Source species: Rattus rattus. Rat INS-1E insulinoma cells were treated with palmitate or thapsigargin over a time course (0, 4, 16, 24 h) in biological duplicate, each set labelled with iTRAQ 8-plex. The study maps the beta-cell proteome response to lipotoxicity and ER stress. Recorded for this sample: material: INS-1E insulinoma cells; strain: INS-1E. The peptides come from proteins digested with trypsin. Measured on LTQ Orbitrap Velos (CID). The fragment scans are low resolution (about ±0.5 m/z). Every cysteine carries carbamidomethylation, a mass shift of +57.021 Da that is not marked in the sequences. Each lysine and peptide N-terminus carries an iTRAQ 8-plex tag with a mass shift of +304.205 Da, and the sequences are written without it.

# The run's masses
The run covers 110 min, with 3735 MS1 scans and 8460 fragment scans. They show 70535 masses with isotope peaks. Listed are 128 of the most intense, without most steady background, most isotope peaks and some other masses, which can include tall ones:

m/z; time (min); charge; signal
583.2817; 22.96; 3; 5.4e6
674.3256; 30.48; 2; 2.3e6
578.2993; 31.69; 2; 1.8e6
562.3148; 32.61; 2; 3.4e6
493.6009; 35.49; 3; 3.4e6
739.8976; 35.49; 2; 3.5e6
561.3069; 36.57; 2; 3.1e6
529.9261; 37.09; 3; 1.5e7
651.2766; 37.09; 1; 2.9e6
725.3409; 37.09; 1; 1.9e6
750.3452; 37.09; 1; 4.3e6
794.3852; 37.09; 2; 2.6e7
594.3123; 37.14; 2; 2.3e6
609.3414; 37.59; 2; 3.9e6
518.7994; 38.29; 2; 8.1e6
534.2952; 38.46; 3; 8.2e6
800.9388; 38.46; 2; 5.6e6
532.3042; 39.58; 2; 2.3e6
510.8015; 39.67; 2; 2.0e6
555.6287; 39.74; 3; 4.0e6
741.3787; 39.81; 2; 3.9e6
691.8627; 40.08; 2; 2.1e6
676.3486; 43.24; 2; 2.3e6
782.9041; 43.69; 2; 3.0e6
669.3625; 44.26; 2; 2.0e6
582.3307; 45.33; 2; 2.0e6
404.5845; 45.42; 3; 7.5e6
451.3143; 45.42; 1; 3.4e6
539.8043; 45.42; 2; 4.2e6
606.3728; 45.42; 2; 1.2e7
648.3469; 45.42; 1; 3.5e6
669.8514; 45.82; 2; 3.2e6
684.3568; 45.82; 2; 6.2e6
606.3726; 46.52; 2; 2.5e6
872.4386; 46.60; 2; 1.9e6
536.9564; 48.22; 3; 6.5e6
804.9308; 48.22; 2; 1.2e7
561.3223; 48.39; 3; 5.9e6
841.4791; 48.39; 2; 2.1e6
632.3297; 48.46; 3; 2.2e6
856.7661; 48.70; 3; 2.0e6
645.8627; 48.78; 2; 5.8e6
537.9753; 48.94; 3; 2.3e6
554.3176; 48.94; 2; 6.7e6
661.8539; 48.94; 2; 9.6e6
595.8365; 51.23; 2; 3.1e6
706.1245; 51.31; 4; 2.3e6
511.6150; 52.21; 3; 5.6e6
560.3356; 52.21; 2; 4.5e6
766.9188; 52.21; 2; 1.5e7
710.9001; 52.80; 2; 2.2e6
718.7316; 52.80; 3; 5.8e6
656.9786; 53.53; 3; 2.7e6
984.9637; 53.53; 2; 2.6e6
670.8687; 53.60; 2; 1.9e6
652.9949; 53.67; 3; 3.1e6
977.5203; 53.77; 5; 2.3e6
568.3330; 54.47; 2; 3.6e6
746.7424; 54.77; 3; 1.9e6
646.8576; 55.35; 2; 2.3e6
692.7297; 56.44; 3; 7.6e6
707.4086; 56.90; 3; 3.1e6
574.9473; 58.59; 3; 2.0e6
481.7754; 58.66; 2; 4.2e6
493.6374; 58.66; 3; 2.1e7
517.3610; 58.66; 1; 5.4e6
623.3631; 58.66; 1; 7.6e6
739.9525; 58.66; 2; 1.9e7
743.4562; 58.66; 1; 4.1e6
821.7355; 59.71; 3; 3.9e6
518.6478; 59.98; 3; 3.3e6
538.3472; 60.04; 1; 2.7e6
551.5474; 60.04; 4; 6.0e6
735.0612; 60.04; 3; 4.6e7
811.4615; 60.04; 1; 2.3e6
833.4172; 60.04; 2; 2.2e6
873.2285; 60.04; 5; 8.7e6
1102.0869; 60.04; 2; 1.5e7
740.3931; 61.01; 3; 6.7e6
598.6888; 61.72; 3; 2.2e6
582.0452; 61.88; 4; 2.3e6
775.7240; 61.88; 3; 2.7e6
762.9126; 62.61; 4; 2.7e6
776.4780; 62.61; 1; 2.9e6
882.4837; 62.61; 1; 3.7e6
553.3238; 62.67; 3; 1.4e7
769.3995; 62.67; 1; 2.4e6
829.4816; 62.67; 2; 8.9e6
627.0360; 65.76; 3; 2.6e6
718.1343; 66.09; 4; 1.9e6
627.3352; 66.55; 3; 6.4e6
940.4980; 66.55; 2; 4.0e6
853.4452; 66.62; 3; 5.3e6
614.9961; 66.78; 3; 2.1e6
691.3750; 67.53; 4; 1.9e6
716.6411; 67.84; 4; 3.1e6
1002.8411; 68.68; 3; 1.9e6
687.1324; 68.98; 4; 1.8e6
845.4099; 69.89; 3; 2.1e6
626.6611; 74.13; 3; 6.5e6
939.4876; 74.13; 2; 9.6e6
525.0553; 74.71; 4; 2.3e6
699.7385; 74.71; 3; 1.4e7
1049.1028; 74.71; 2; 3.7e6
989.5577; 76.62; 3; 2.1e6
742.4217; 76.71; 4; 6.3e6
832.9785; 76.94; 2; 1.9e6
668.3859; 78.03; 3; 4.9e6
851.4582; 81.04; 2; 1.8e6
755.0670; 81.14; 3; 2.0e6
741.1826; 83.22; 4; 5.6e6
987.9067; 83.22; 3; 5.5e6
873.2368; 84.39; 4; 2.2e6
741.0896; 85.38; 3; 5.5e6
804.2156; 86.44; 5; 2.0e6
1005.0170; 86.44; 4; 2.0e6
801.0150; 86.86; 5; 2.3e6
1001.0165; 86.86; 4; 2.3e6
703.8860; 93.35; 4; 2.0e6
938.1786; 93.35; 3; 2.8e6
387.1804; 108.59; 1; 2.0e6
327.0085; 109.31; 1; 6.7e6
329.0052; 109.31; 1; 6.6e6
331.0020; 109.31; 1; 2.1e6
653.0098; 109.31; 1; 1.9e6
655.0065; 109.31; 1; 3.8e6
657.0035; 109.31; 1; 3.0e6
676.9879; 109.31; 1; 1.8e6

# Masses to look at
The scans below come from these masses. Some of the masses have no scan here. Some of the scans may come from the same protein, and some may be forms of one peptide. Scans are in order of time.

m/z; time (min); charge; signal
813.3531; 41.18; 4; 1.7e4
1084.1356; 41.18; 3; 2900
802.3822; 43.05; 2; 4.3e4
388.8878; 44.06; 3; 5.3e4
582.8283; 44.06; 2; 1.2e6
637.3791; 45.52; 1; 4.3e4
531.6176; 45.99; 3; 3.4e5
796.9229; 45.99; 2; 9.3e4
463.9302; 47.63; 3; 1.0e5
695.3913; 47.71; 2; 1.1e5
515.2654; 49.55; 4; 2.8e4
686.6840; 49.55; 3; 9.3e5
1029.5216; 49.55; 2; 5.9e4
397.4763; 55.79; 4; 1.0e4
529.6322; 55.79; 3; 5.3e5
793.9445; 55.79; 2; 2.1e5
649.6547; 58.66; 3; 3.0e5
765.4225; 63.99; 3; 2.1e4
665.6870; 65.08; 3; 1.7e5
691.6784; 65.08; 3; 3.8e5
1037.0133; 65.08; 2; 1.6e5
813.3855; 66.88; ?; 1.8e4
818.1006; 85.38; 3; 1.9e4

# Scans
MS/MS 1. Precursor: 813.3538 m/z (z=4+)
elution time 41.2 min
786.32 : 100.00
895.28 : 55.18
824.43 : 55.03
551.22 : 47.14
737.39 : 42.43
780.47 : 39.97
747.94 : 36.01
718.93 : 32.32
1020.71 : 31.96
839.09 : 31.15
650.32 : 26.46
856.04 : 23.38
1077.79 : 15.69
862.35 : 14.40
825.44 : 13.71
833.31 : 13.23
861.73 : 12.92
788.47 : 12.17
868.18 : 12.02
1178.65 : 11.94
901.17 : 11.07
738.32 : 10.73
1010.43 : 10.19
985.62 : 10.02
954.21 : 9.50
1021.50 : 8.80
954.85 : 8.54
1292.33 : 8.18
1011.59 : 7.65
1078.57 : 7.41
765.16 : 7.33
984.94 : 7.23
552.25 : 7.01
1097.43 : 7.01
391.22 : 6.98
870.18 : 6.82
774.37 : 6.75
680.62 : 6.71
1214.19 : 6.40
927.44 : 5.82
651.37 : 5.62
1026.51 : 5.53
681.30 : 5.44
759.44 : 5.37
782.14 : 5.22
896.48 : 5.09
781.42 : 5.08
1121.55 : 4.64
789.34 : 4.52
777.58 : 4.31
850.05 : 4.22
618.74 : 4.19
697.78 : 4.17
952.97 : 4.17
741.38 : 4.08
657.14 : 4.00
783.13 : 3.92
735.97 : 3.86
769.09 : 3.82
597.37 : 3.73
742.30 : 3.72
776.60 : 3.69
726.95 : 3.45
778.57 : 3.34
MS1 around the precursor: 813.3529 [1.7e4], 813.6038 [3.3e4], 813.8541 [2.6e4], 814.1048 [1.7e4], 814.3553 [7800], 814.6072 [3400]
First choice: RRYEPYGM[Oxidation]YSDDDANSDASSVCSER
Estimated confidence: 99%
Protein: Cytoplasmic linker associated protein 1 (Clasp1, F1LNQ9, Rattus norvegicus)
Peak labels:
391.22 y3+
551.22 y4+
650.32 y5+
737.39 y6+
824.43 y7+
895.28 y8+
1010.43 y9+
1097.43 y10+
780.47 b3+
769.09 b9++
927.44 b12++
984.94 b13++
1020.71 b14++
1077.79 b15++
718.93 b15+++
1178.65 b17++
786.32 b17+++
1214.19 b18++
839.09 b19+++
954.21 b22+++
1292.33 b20-H2O++
747.94 b16+++ or y14-H2O++
552.25 y4+ iso1
651.37 y5+ iso1
738.32 y6+ iso1
781.42 b3+ iso1
825.44 y7+ iso1
896.48 y8+ iso1
1011.59 y9+ iso1

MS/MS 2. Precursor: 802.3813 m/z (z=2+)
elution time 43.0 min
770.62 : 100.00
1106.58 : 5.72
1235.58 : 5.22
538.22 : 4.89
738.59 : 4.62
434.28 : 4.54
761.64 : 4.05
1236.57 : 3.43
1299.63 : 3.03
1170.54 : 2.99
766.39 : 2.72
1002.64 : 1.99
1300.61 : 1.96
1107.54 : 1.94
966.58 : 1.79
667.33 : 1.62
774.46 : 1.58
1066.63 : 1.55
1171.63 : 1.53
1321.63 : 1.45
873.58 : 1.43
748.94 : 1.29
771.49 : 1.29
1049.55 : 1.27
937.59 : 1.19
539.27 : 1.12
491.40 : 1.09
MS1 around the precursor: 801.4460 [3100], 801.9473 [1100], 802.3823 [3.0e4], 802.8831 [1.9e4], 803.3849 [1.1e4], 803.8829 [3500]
First choice: EGM[Oxidation]SIVEAM[Dioxidation]ER
Estimated confidence: 40%
Protein: Peptidyl-prolyl cis-trans isomerase A (Ppia, P10111, Rattus norvegicus), if the peptide is right
Peak labels:
538.22 y4+
766.39 y6+
1170.54 y10+
434.28 b1+
1066.63 b7+
539.27 y4+ iso1
1171.63 y10+ iso1

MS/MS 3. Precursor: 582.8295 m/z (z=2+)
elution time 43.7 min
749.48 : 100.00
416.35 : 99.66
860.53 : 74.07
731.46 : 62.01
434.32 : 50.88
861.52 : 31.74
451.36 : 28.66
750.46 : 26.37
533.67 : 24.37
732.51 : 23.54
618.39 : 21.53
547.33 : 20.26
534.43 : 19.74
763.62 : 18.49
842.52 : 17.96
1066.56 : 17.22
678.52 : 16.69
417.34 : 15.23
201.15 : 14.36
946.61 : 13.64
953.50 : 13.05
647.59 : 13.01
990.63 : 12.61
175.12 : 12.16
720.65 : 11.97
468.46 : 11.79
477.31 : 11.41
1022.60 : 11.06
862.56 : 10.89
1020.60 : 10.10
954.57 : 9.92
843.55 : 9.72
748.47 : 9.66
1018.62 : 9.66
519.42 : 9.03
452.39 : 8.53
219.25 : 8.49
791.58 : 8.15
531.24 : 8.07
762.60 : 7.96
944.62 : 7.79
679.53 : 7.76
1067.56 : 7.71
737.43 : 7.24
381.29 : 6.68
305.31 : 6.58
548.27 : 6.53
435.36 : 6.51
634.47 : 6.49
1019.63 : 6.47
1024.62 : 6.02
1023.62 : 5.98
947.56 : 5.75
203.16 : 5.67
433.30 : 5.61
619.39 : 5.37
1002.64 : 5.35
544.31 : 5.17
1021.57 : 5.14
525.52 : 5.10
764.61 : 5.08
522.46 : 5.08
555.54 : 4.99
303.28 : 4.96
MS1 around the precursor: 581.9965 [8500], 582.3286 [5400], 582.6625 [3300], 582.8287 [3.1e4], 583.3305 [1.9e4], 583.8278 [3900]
First choice: ELSDLQR
Estimated confidence: 50%
Runners-up: EISDIQR - 50%
I/L variants: identical fragment masses.
Protein: Ubiquitin-conjugating enzyme E2 D1 (Ube2d1, D3ZDK2, Rattus norvegicus)
Peak labels for the leading candidate:
175.12 y1+
303.28 y2+
416.35 y3+
531.24 y4+
618.39 y5+
731.46 y6+
434.32 b1+
547.33 b2+
634.47 b3+
749.48 b4+
862.56 b5+
990.63 b6+
519.42 a2+
417.34 y3+ iso1
435.36 b1+ iso1
548.27 b2+ iso1
619.39 y5+ iso1
732.51 y6+ iso1
750.46 b4+ iso1

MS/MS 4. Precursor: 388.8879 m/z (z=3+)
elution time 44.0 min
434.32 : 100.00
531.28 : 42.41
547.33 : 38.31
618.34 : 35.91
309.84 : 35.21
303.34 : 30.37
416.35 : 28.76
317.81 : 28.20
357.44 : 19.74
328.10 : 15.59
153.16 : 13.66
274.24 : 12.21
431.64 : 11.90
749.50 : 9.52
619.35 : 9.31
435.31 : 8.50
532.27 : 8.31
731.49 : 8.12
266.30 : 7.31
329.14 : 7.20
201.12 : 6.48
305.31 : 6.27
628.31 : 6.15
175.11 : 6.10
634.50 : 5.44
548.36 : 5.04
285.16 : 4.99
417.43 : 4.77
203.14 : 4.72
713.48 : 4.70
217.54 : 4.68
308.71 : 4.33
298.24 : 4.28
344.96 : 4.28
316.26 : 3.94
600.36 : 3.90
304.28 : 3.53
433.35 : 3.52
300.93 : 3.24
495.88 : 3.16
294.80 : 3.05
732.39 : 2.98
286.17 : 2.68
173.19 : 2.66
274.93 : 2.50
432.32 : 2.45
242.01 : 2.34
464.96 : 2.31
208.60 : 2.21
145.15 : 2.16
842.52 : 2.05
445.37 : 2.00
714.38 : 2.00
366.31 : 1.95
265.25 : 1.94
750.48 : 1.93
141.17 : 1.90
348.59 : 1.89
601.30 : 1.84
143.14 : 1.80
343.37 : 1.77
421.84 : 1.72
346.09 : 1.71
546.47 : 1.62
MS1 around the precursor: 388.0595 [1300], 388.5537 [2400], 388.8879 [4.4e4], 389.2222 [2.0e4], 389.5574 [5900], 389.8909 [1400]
First choice: ELSDLQR
Estimated confidence: 50%
Runners-up: EISDIQR - 50%
I/L variants: identical fragment masses.
Protein: Ubiquitin-conjugating enzyme E2 D1 (Ube2d1, D3ZDK2, Rattus norvegicus)
Peak labels for the leading candidate:
175.11 y1+
303.34 y2+
416.35 y3+
531.28 y4+
266.30 y4++
618.34 y5+
309.84 y5++
731.49 y6+
434.32 b1+
547.33 b2+
274.24 b2++
634.50 b3+
317.81 b3++
749.50 b4+
431.64 b5++
495.88 b6++
357.44 y6-H2O++
417.43 y3+ iso1
435.31 b1+ iso1
532.27 y4+ iso1
548.36 b2+ iso1
619.35 y5+ iso1
732.39 y6+ iso1
750.48 b4+ iso1

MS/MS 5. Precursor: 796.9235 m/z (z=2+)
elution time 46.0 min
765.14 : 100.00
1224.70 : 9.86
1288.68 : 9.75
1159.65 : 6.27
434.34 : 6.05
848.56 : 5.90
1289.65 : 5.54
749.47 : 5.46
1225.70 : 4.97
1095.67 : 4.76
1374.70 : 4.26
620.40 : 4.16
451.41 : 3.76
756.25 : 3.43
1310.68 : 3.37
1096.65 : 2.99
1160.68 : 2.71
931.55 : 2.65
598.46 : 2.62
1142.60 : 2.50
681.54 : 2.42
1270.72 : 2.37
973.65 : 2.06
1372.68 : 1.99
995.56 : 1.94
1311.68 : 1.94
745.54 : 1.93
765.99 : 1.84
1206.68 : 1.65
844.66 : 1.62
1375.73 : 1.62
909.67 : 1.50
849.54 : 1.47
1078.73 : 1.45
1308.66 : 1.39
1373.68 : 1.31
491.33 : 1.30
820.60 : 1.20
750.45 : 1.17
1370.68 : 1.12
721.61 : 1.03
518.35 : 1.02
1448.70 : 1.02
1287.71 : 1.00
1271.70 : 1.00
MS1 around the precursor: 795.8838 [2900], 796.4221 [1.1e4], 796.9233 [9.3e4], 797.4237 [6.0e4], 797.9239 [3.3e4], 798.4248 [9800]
First choice: EGEEVM[Oxidation]FK
Estimated confidence: 90%
Protein: Cytoplasmic dynein 1 heavy chain 1 (Dync1h1, P38650, Rattus norvegicus)
Peak labels:
451.41 y1+
598.46 y2+
745.54 y3+
973.65 y5+
1159.65 y7+
620.40 b3+
749.47 b4+
848.56 b5+
995.56 b6+
750.45 b4+ iso1
849.54 b5+ iso1
1160.68 y7+ iso1

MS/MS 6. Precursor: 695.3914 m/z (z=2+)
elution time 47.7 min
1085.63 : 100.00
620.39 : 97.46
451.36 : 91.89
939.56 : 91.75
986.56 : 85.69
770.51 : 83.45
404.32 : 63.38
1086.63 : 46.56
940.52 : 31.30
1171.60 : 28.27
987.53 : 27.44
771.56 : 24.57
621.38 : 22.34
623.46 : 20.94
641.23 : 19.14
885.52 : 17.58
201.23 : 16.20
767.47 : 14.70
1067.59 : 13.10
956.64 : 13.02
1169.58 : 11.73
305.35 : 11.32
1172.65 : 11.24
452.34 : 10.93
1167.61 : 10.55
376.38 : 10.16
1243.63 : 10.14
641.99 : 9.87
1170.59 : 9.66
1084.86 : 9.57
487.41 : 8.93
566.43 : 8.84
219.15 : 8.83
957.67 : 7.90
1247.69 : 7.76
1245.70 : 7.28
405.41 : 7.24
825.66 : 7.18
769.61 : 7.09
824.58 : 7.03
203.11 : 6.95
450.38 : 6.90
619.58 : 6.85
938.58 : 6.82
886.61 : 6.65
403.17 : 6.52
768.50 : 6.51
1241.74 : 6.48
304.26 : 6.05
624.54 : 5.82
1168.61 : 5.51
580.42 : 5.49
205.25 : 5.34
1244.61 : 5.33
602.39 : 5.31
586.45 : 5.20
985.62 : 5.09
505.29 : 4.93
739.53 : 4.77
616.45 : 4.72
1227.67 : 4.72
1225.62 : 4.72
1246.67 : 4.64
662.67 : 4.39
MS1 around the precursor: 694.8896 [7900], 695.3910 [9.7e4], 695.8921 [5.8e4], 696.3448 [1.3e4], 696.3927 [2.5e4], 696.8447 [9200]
First choice: VTDFGDK
Estimated confidence: 99%
Protein: Cytoplasmic dynein 1 heavy chain 1 (Dync1h1, P38650, Rattus norvegicus)
Peak labels:
451.36 y1+
566.43 y2+
623.46 y3+
770.51 y4+
885.52 y5+
986.56 y6+
404.32 b1+
505.29 b2+
620.39 b3+
767.47 b4+
824.58 b5+
939.56 b6+
487.41 b2-H2O+
602.39 b3-H2O+
376.38 a1+
739.53 a4+
405.41 b1+ iso1
452.34 y1+ iso1
621.38 b3+ iso1
624.54 y3+ iso1
768.50 b4+ iso1
771.56 y4+ iso1
886.61 y5+ iso1
940.52 b6+ iso1
987.53 y6+ iso1

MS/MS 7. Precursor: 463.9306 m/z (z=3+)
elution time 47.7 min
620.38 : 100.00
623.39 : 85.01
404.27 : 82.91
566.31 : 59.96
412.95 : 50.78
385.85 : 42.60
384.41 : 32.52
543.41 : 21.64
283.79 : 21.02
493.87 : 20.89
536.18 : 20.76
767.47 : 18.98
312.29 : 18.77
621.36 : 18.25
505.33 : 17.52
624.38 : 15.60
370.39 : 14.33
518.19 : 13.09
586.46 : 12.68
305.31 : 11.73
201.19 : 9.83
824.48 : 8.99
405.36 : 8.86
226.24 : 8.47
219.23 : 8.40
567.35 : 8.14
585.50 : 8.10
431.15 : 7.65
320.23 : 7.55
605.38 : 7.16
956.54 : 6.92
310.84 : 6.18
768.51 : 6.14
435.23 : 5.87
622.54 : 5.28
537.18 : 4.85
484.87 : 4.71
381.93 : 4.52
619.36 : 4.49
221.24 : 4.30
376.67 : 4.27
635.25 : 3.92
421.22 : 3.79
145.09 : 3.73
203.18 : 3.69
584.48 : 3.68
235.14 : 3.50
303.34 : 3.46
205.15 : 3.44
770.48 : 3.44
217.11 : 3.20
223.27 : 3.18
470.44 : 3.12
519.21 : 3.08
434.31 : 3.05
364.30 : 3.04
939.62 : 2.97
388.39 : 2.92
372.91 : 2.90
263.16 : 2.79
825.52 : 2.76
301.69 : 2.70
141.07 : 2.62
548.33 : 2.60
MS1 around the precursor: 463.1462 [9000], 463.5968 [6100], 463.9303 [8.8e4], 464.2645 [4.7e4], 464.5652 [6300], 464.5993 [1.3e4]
Same neutral mass as scan 6, at another charge and at about the same time. Recurring here: scan 6's b2+, b3+, b4+, b5+, b6+, y2+, y3+ and y4+.
First choice: VTDFGDK
Estimated confidence: 99%
Protein: Cytoplasmic dynein 1 heavy chain 1 (Dync1h1, P38650, Rattus norvegicus)
Peak labels:
226.24 y1++
566.31 y2+
283.79 y2++
623.39 y3+
312.29 y3++
770.48 y4+
385.85 y4++
493.87 y6++
404.27 b1+
505.33 b2+
620.38 b3+
767.47 b4+
384.41 b4++
824.48 b5+
412.95 b5++
939.62 b6+
470.44 b6++
548.33 y2-H2O+
605.38 y3-H2O+
405.36 b1+ iso1
567.35 y2+ iso1
621.36 b3+ iso1
624.38 y3+ iso1
768.51 b4+ iso1
825.52 b5+ iso1

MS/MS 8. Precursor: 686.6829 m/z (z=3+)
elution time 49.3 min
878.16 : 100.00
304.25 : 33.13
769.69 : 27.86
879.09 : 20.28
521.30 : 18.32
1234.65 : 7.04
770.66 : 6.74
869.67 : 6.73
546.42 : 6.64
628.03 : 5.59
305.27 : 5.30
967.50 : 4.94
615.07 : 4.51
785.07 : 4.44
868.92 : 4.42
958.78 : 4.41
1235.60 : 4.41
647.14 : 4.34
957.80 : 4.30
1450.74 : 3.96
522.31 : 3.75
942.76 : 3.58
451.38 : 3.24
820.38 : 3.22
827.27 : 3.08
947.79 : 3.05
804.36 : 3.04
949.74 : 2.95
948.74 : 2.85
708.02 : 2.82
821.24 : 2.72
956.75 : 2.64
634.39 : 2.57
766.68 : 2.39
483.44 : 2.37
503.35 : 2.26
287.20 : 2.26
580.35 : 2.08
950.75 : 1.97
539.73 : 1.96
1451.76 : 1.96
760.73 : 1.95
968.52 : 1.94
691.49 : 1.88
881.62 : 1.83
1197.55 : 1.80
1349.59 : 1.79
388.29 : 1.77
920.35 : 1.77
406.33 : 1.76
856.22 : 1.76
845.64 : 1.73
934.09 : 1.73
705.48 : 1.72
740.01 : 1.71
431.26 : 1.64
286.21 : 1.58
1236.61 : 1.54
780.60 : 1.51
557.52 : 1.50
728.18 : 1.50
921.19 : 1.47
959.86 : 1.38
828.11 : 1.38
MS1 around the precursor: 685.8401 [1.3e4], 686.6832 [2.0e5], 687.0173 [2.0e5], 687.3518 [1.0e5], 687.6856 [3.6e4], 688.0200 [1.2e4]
First choice: TDIARTEYLSNADER
Estimated confidence: 99%
Protein: Cytoplasmic dynein 1 heavy chain 1 (Dync1h1, P38650, Rattus norvegicus)
Peak labels:
304.25 y2+
804.36 y7+
967.50 y8+
1197.55 y10+
769.69 y13++
827.27 y14++
521.30 b2+
634.39 b3+
546.42 b7++
628.03 b8++
785.07 b11++
820.38 b12++
878.16 b13++
942.76 b14++
287.20 y2-NH3+
503.35 b2-H2O+
522.31 b2+ iso1
968.52 y8+ iso1

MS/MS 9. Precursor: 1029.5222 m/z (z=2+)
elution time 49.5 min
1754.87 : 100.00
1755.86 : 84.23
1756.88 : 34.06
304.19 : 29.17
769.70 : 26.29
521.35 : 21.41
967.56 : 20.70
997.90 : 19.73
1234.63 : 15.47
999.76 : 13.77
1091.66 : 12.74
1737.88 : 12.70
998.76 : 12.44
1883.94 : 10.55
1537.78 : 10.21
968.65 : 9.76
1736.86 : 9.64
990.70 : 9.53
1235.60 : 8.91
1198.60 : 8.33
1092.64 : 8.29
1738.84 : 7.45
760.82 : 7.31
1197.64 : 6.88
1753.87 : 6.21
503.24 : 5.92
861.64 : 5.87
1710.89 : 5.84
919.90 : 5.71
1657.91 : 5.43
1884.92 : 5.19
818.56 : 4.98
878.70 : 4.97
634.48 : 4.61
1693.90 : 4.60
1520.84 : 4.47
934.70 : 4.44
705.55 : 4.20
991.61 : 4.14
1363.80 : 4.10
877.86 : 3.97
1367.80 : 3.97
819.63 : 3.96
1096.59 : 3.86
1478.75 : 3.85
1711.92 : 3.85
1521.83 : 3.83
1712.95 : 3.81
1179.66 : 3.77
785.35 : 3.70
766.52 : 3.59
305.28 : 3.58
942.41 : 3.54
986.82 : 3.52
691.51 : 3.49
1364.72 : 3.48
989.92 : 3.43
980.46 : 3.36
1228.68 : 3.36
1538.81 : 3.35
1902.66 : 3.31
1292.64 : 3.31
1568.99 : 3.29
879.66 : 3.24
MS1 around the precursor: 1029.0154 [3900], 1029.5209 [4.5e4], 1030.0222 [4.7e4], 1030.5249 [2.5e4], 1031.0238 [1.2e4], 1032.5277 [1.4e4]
The same neutral mass as scan 8, in a different charge state and at about the same time. The peaks in common include that scan's b2+, b3+, y2+, y8+, y10+ and y13++.
First choice: TDIARTEYLSNADER
Estimated confidence: 99%
Protein: Cytoplasmic dynein 1 heavy chain 1 (Dync1h1, P38650, Rattus norvegicus)
Peak labels:
304.19 y2+
691.51 y6+
967.56 y8+
1096.59 y9+
1197.64 y10+
1537.78 y13+
769.70 y13++
521.35 b2+
634.48 b3+
705.55 b4+
861.64 b5+
1091.66 b7+
1367.80 b9+
1568.99 b11+
1754.87 b13+
1883.94 b14+
1179.66 y10-H2O+
1520.84 y13-NH3+
503.24 b2-H2O+
1736.86 b13-H2O+
1737.88 b13-NH3+
934.70 a6+
968.65 y8+ iso1
1092.64 b7+ iso1
1521.83 y13-NH3+ iso1
1538.81 y13+ iso1
1738.84 b13-NH3+ iso1
1755.86 b13+ iso1
1884.92 b14+ iso1

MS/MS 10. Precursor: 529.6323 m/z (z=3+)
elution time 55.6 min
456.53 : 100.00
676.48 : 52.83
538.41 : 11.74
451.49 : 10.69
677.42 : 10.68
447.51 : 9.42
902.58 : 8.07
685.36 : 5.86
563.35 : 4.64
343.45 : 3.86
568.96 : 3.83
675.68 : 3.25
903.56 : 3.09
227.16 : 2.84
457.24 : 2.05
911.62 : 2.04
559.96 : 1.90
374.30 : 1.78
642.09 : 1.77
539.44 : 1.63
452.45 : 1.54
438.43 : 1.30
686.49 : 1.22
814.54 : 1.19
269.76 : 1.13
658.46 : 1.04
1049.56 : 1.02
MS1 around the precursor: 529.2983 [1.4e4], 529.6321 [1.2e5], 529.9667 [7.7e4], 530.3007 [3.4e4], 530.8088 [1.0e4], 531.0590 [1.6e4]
First choice: EEIPEFSK
Estimated confidence: 99%
Protein: NADPH--cytochrome P450 reductase (Por, P00388, Rattus norvegicus)
Peak labels:
451.49 y1+
538.41 y2+
685.36 y3+
343.45 y3++
814.54 y4+
911.62 y5+
456.53 y5++
563.35 b2+
676.48 b3+
902.58 b5+
1049.56 b6+
447.51 y5-H2O++
452.45 y1+ iso1
539.44 y2+ iso1
677.42 b3+ iso1
686.49 y3+ iso1
903.56 b5+ iso1

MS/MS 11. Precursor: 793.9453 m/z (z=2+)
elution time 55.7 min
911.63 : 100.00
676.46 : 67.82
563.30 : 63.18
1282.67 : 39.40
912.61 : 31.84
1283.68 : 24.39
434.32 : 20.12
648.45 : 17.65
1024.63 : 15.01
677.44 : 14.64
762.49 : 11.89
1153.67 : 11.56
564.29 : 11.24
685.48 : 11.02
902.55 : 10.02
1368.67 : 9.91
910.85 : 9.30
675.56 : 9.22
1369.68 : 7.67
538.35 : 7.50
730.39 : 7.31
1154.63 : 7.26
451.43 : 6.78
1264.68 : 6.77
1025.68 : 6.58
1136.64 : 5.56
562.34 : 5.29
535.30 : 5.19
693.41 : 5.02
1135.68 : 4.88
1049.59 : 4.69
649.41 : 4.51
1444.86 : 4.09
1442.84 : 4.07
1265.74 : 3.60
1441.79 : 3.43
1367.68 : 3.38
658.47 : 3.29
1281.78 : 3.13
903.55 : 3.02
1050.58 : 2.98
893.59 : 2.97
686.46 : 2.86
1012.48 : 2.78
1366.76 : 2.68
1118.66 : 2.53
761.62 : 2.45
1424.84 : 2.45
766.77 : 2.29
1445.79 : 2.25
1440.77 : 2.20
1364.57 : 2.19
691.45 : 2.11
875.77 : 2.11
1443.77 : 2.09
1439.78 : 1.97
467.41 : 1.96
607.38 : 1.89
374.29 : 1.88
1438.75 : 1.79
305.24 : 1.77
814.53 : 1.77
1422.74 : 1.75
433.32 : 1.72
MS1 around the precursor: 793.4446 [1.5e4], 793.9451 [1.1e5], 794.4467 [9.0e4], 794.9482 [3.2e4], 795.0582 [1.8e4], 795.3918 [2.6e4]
Same neutral mass as scan 10, at another charge and at about the same time. The peaks in common include that scan's b3+, b5+, b6+, y1+, y2+, y3+, y4+ and y5+.
First choice: EEIPEFSK
Estimated confidence: 99%
Protein: NADPH--cytochrome P450 reductase (Por, P00388, Rattus norvegicus)
Peak labels:
451.43 y1+
538.35 y2+
685.48 y3+
814.53 y4+
911.63 y5+
1024.63 y6+
1153.67 y7+
434.32 b1+
563.30 b2+
676.46 b3+
902.55 b5+
1049.59 b6+
433.32 y1-H2O+
893.59 y5-H2O+
1135.68 y7-H2O+
658.47 b3-H2O+
1118.66 b7-H2O+
535.30 a2+
648.45 a3+
564.29 b2+ iso1
677.44 b3+ iso1
686.46 y3+ iso1
903.55 b5+ iso1
912.61 y5+ iso1
1025.68 y6+ iso1
1050.58 b6+ iso1
1154.63 y7+ iso1

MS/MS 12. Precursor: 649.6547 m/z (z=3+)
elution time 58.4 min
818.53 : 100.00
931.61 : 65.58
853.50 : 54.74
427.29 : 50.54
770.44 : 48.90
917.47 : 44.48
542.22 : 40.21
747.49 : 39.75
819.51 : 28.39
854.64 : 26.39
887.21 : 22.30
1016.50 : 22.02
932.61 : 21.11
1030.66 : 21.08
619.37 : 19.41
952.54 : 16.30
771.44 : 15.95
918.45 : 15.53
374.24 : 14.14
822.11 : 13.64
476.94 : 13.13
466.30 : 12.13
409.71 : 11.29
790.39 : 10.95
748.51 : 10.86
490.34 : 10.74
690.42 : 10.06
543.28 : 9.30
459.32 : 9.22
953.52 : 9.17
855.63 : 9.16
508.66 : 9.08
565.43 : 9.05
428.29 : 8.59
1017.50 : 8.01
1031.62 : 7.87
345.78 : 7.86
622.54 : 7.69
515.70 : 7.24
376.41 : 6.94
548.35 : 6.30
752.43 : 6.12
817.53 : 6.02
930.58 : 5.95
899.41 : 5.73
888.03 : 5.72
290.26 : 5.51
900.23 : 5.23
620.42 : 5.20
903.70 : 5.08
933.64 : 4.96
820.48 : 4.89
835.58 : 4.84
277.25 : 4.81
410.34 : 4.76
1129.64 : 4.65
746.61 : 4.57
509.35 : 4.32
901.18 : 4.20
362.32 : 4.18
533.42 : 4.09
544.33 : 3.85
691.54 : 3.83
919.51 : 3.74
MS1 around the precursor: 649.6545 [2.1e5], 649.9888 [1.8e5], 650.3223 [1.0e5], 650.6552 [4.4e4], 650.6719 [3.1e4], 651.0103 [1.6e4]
First choice: GQEAGALVM[Oxidation]EVDHDR
Estimated confidence: 99%
Protein: Ankyrin repeat domain 13 family, member D (Predicted) (Ankrd13d, A6HYX0, Rattus norvegicus)
Peak labels:
290.26 y2+
427.29 y3+
542.22 y4+
770.44 y6+
917.47 y7+
459.32 y7++
1016.50 y8+
508.66 y8++
1129.64 y9+
565.43 y9++
362.32 b1+
490.34 b2+
619.37 b3+
690.42 b4+
747.49 b5+
374.24 b5++
818.53 b6+
931.61 b7+
466.30 b7++
1030.66 b8+
887.21 b14++
899.41 y7-H2O+
428.29 y3+ iso1
543.28 y4+ iso1
691.54 b4+ iso1
748.51 b5+ iso1
771.44 y6+ iso1
819.51 b6+ iso1
918.45 y7+ iso1
932.61 b7+ iso1
1017.50 y8+ iso1
1031.62 b8+ iso1

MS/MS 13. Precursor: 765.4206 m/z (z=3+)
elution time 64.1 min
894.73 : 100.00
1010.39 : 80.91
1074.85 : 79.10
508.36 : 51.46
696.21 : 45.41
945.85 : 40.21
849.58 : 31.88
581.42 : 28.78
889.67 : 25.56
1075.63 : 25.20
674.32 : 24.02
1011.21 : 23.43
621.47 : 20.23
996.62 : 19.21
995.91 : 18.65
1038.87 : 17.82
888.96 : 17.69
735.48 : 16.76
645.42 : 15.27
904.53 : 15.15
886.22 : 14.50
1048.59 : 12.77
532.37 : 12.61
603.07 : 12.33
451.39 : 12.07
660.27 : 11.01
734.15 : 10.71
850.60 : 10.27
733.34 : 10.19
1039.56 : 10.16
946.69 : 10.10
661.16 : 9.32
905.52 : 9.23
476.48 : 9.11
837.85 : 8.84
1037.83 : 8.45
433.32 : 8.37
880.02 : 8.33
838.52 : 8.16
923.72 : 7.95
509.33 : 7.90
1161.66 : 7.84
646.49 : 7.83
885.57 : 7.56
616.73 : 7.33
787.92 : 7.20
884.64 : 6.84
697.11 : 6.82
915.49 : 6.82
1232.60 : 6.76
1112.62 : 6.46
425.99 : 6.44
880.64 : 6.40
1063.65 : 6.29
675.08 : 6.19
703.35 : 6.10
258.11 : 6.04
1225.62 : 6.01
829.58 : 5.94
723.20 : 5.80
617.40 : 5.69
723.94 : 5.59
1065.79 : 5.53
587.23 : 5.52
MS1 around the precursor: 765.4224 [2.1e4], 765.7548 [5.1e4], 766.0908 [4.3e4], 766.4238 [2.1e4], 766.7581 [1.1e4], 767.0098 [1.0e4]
First choice: LKTPGVDAPSW[Oxidation]LEEQ
Estimated confidence: 70%
Runners-up: LKTPGVDAP[Oxidation]SWLEEQ - 5%
Localization is not certain.
Protein: Arfaptin-1 (Arfip1, Q9JHU5, Rattus norvegicus), if the peptide is right
Peak labels for the leading candidate:
904.53 y7+
425.99 b2++
476.48 b3++
1048.59 b4+
603.07 b6++
660.27 b7++
696.21 b8++
787.92 b10++
888.96 b11++
945.85 b12++
1010.39 b13++
1074.85 b14++
258.11 y2-H2O+
703.35 y5-NH3+
735.48 b9-H2O++
880.02 b11-H2O++
1065.79 b14-H2O++
923.72 a3+
905.52 y7+ iso1

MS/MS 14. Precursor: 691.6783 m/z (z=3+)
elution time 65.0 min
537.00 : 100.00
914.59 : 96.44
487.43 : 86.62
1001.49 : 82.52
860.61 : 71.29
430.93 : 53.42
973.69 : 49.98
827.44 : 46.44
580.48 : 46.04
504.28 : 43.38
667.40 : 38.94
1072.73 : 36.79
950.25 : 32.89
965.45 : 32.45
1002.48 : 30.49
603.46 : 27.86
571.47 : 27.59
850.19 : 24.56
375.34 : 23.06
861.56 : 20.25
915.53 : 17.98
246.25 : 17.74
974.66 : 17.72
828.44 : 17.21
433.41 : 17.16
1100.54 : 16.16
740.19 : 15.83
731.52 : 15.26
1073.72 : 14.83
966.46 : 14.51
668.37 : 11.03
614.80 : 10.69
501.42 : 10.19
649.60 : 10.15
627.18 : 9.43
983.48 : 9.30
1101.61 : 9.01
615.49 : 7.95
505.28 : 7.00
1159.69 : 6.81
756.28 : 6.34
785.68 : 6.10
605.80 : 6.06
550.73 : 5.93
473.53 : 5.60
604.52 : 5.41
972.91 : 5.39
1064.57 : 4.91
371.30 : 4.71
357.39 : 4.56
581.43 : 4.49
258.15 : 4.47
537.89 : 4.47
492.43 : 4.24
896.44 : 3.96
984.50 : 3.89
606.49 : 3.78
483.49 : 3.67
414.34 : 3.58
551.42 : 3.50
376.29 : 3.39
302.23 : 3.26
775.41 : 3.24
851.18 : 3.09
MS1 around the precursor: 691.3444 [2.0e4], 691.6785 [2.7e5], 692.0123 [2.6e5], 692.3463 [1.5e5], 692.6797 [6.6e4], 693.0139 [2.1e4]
First choice: QAVQELVSSCYEEAR
Estimated confidence: 99%
Protein: Alpha-N-acetylglucosaminidase (Naglu, D3ZZL3, Rattus norvegicus)
Peak labels:
246.25 y2+
375.34 y3+
504.28 y4+
667.40 y5+
827.44 y6+
414.34 y6++
1001.49 y8+
501.42 y8++
1100.54 y9+
433.41 b1+
603.46 b3+
731.52 b4+
860.61 b5+
973.69 b6+
1072.73 b7+
537.00 b7++
1159.69 b8+
580.48 b8++
850.19 b12++
950.25 b14++
896.44 y7-H2O+
983.48 y8-H2O+
492.43 y8-H2O++
571.47 b8-H2O++
914.59 b13++ or y7+
376.29 y3+ iso1
505.28 y4+ iso1
604.52 b3+ iso1
668.37 y5+ iso1
828.44 y6+ iso1
861.56 b5+ iso1
974.66 b6+ iso1
1002.48 y8+ iso1
1073.72 b7+ iso1
1101.61 y9+ iso1

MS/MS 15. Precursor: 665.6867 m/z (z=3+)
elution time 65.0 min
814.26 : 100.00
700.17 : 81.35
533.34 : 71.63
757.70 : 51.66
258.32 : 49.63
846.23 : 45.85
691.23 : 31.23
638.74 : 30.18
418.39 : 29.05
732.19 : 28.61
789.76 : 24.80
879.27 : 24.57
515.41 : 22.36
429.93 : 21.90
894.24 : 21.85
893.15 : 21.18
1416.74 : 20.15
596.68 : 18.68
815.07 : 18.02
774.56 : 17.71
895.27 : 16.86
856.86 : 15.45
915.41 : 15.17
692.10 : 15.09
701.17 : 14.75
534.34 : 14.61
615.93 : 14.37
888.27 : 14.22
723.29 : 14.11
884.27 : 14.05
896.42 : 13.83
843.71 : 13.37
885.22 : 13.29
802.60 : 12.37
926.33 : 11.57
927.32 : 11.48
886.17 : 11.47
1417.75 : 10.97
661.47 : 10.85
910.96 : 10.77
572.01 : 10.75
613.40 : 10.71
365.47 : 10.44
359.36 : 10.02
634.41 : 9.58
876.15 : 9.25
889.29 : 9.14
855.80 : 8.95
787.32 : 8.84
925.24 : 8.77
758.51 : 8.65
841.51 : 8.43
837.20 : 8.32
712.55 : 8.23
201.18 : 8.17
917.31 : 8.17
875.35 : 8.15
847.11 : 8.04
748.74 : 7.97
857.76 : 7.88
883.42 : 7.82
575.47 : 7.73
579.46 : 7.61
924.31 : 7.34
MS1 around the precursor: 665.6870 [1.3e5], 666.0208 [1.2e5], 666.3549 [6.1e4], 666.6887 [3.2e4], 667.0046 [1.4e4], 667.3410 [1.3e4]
First choice: IDQISM[Oxidation]EEVDRLAR
Estimated confidence: 99%
Protein: Developmentally-regulated GTP-binding protein 2 (Drg2, A6HF46, Rattus norvegicus)
Peak labels:
359.36 y3+
515.41 y4+
258.32 y4++
365.47 y6++
429.93 y7++
789.76 y13++
418.39 b1+
533.34 b2+
661.47 b3+
774.56 b4+
910.96 b13++
613.40 y5-NH3+
712.55 y6-NH3+
732.19 y12++ or b10-H2O++
534.34 b2+ iso1

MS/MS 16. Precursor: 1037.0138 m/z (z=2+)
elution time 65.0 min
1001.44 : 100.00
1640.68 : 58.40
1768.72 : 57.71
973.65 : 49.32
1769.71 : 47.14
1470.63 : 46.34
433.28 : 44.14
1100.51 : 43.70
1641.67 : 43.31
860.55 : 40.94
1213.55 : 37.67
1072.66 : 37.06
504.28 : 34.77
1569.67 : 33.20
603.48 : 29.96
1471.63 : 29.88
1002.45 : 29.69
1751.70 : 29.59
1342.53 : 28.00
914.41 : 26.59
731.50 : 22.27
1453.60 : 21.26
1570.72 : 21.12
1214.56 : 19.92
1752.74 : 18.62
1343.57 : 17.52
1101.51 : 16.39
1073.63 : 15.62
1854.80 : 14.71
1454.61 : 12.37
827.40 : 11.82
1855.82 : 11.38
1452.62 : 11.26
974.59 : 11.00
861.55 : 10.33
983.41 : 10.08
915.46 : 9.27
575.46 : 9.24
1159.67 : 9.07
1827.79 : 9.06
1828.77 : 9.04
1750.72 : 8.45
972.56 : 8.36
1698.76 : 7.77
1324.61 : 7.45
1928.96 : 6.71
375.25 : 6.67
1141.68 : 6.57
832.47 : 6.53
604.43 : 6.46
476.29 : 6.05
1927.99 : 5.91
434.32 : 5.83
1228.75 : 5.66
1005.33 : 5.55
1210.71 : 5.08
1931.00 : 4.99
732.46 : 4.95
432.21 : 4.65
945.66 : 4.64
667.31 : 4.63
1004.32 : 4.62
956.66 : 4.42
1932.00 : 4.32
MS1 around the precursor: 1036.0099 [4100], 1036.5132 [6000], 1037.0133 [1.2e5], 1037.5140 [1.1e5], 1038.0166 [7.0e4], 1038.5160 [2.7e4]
Same neutral mass as scan 14, at another charge and at about the same time. The peaks in common include scan 14's b7+, b8+, y3+, y4+, y5+, y6+, y8+ and y9+.
First choice: QAVQELVSSCYEEAR
Estimated confidence: 99%
Protein: Alpha-N-acetylglucosaminidase (Naglu, D3ZZL3, Rattus norvegicus)
Peak labels:
375.25 y3+
504.28 y4+
667.31 y5+
827.40 y6+
914.41 y7+
1001.44 y8+
1100.51 y9+
1213.55 y10+
1342.53 y11+
1470.63 y12+
1569.67 y13+
1640.68 y14+
433.28 b1+
603.48 b3+
731.50 b4+
860.55 b5+
973.65 b6+
1072.66 b7+
1159.67 b8+
1698.76 b12+
1827.79 b13+
983.41 y8-H2O+
1324.61 y11-H2O+
1452.62 y12-H2O+
1453.60 y12-NH3+
956.66 b6-NH3+
1141.68 b8-H2O+
1228.75 b9-H2O+
476.29 a2+
575.46 a3+
832.47 a5+
945.66 a6+
434.32 b1+ iso1
604.43 b3+ iso1
732.46 b4+ iso1
861.55 b5+ iso1
915.46 y7+ iso1
974.59 b6+ iso1
1002.45 y8+ iso1
1073.63 b7+ iso1
1101.51 y9+ iso1
1214.56 y10+ iso1
1343.57 y11+ iso1
1454.61 y12-NH3+ iso1
1471.63 y12+ iso1
1570.72 y13+ iso1
1641.67 y14+ iso1
1828.77 b13+ iso1

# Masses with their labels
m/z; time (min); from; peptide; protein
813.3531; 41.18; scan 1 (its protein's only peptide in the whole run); RRYEPYGM[Oxidation]YSDDDANSDASSVCSER; Clasp1 (rests on one peptide)
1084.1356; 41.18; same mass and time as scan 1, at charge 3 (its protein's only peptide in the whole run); RRYEPYGM[Oxidation]YSDDDANSDASSVCSER; Clasp1 (rests on one peptide)
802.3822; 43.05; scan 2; EGM[Oxidation]SIVEAM[Dioxidation]ER (only a guess); Ppia, if the peptide is right
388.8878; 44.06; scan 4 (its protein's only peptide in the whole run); ELSDLQR (I or L uncertain); Ube2d1 (rests on one peptide)
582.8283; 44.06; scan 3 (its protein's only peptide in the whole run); ELSDLQR (I or L uncertain); Ube2d1 (rests on one peptide)
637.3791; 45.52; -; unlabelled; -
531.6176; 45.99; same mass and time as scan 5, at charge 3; EGEEVM[Oxidation]FK; Dync1h1
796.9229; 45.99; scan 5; EGEEVM[Oxidation]FK; Dync1h1
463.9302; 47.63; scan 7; VTDFGDK; Dync1h1
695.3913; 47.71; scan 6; VTDFGDK; Dync1h1
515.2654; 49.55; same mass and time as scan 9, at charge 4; TDIARTEYLSNADER; Dync1h1
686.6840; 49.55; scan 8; TDIARTEYLSNADER; Dync1h1
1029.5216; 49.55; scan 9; TDIARTEYLSNADER; Dync1h1
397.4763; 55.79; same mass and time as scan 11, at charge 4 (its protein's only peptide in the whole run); EEIPEFSK; Por (rests on one peptide)
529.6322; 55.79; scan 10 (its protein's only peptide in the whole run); EEIPEFSK; Por (rests on one peptide)
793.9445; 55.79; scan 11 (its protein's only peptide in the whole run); EEIPEFSK; Por (rests on one peptide)
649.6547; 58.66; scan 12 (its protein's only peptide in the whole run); GQEAGALVM[Oxidation]EVDHDR; Ankrd13d (rests on one peptide)
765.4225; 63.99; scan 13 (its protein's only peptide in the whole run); LKTPGVDAPSW[Oxidation]LEEQ (uncertain); Arfip1, if the peptide is right (rests on one peptide)
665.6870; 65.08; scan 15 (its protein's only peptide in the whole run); IDQISM[Oxidation]EEVDRLAR; Drg2 (rests on one peptide)
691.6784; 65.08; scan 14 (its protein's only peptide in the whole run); QAVQELVSSCYEEAR; Naglu (rests on one peptide)
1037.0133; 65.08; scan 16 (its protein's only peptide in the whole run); QAVQELVSSCYEEAR; Naglu (rests on one peptide)
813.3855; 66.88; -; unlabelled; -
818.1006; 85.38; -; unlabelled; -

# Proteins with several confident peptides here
- Scans 5, 6, 7, 8 and 9: 3 peptides of Cytoplasmic dynein 1 heavy chain 1 (Dync1h1, P38650, Rattus norvegicus). These scans cover residues 227-233, 1678-1685 and 3543-3557 of its 4644 residues.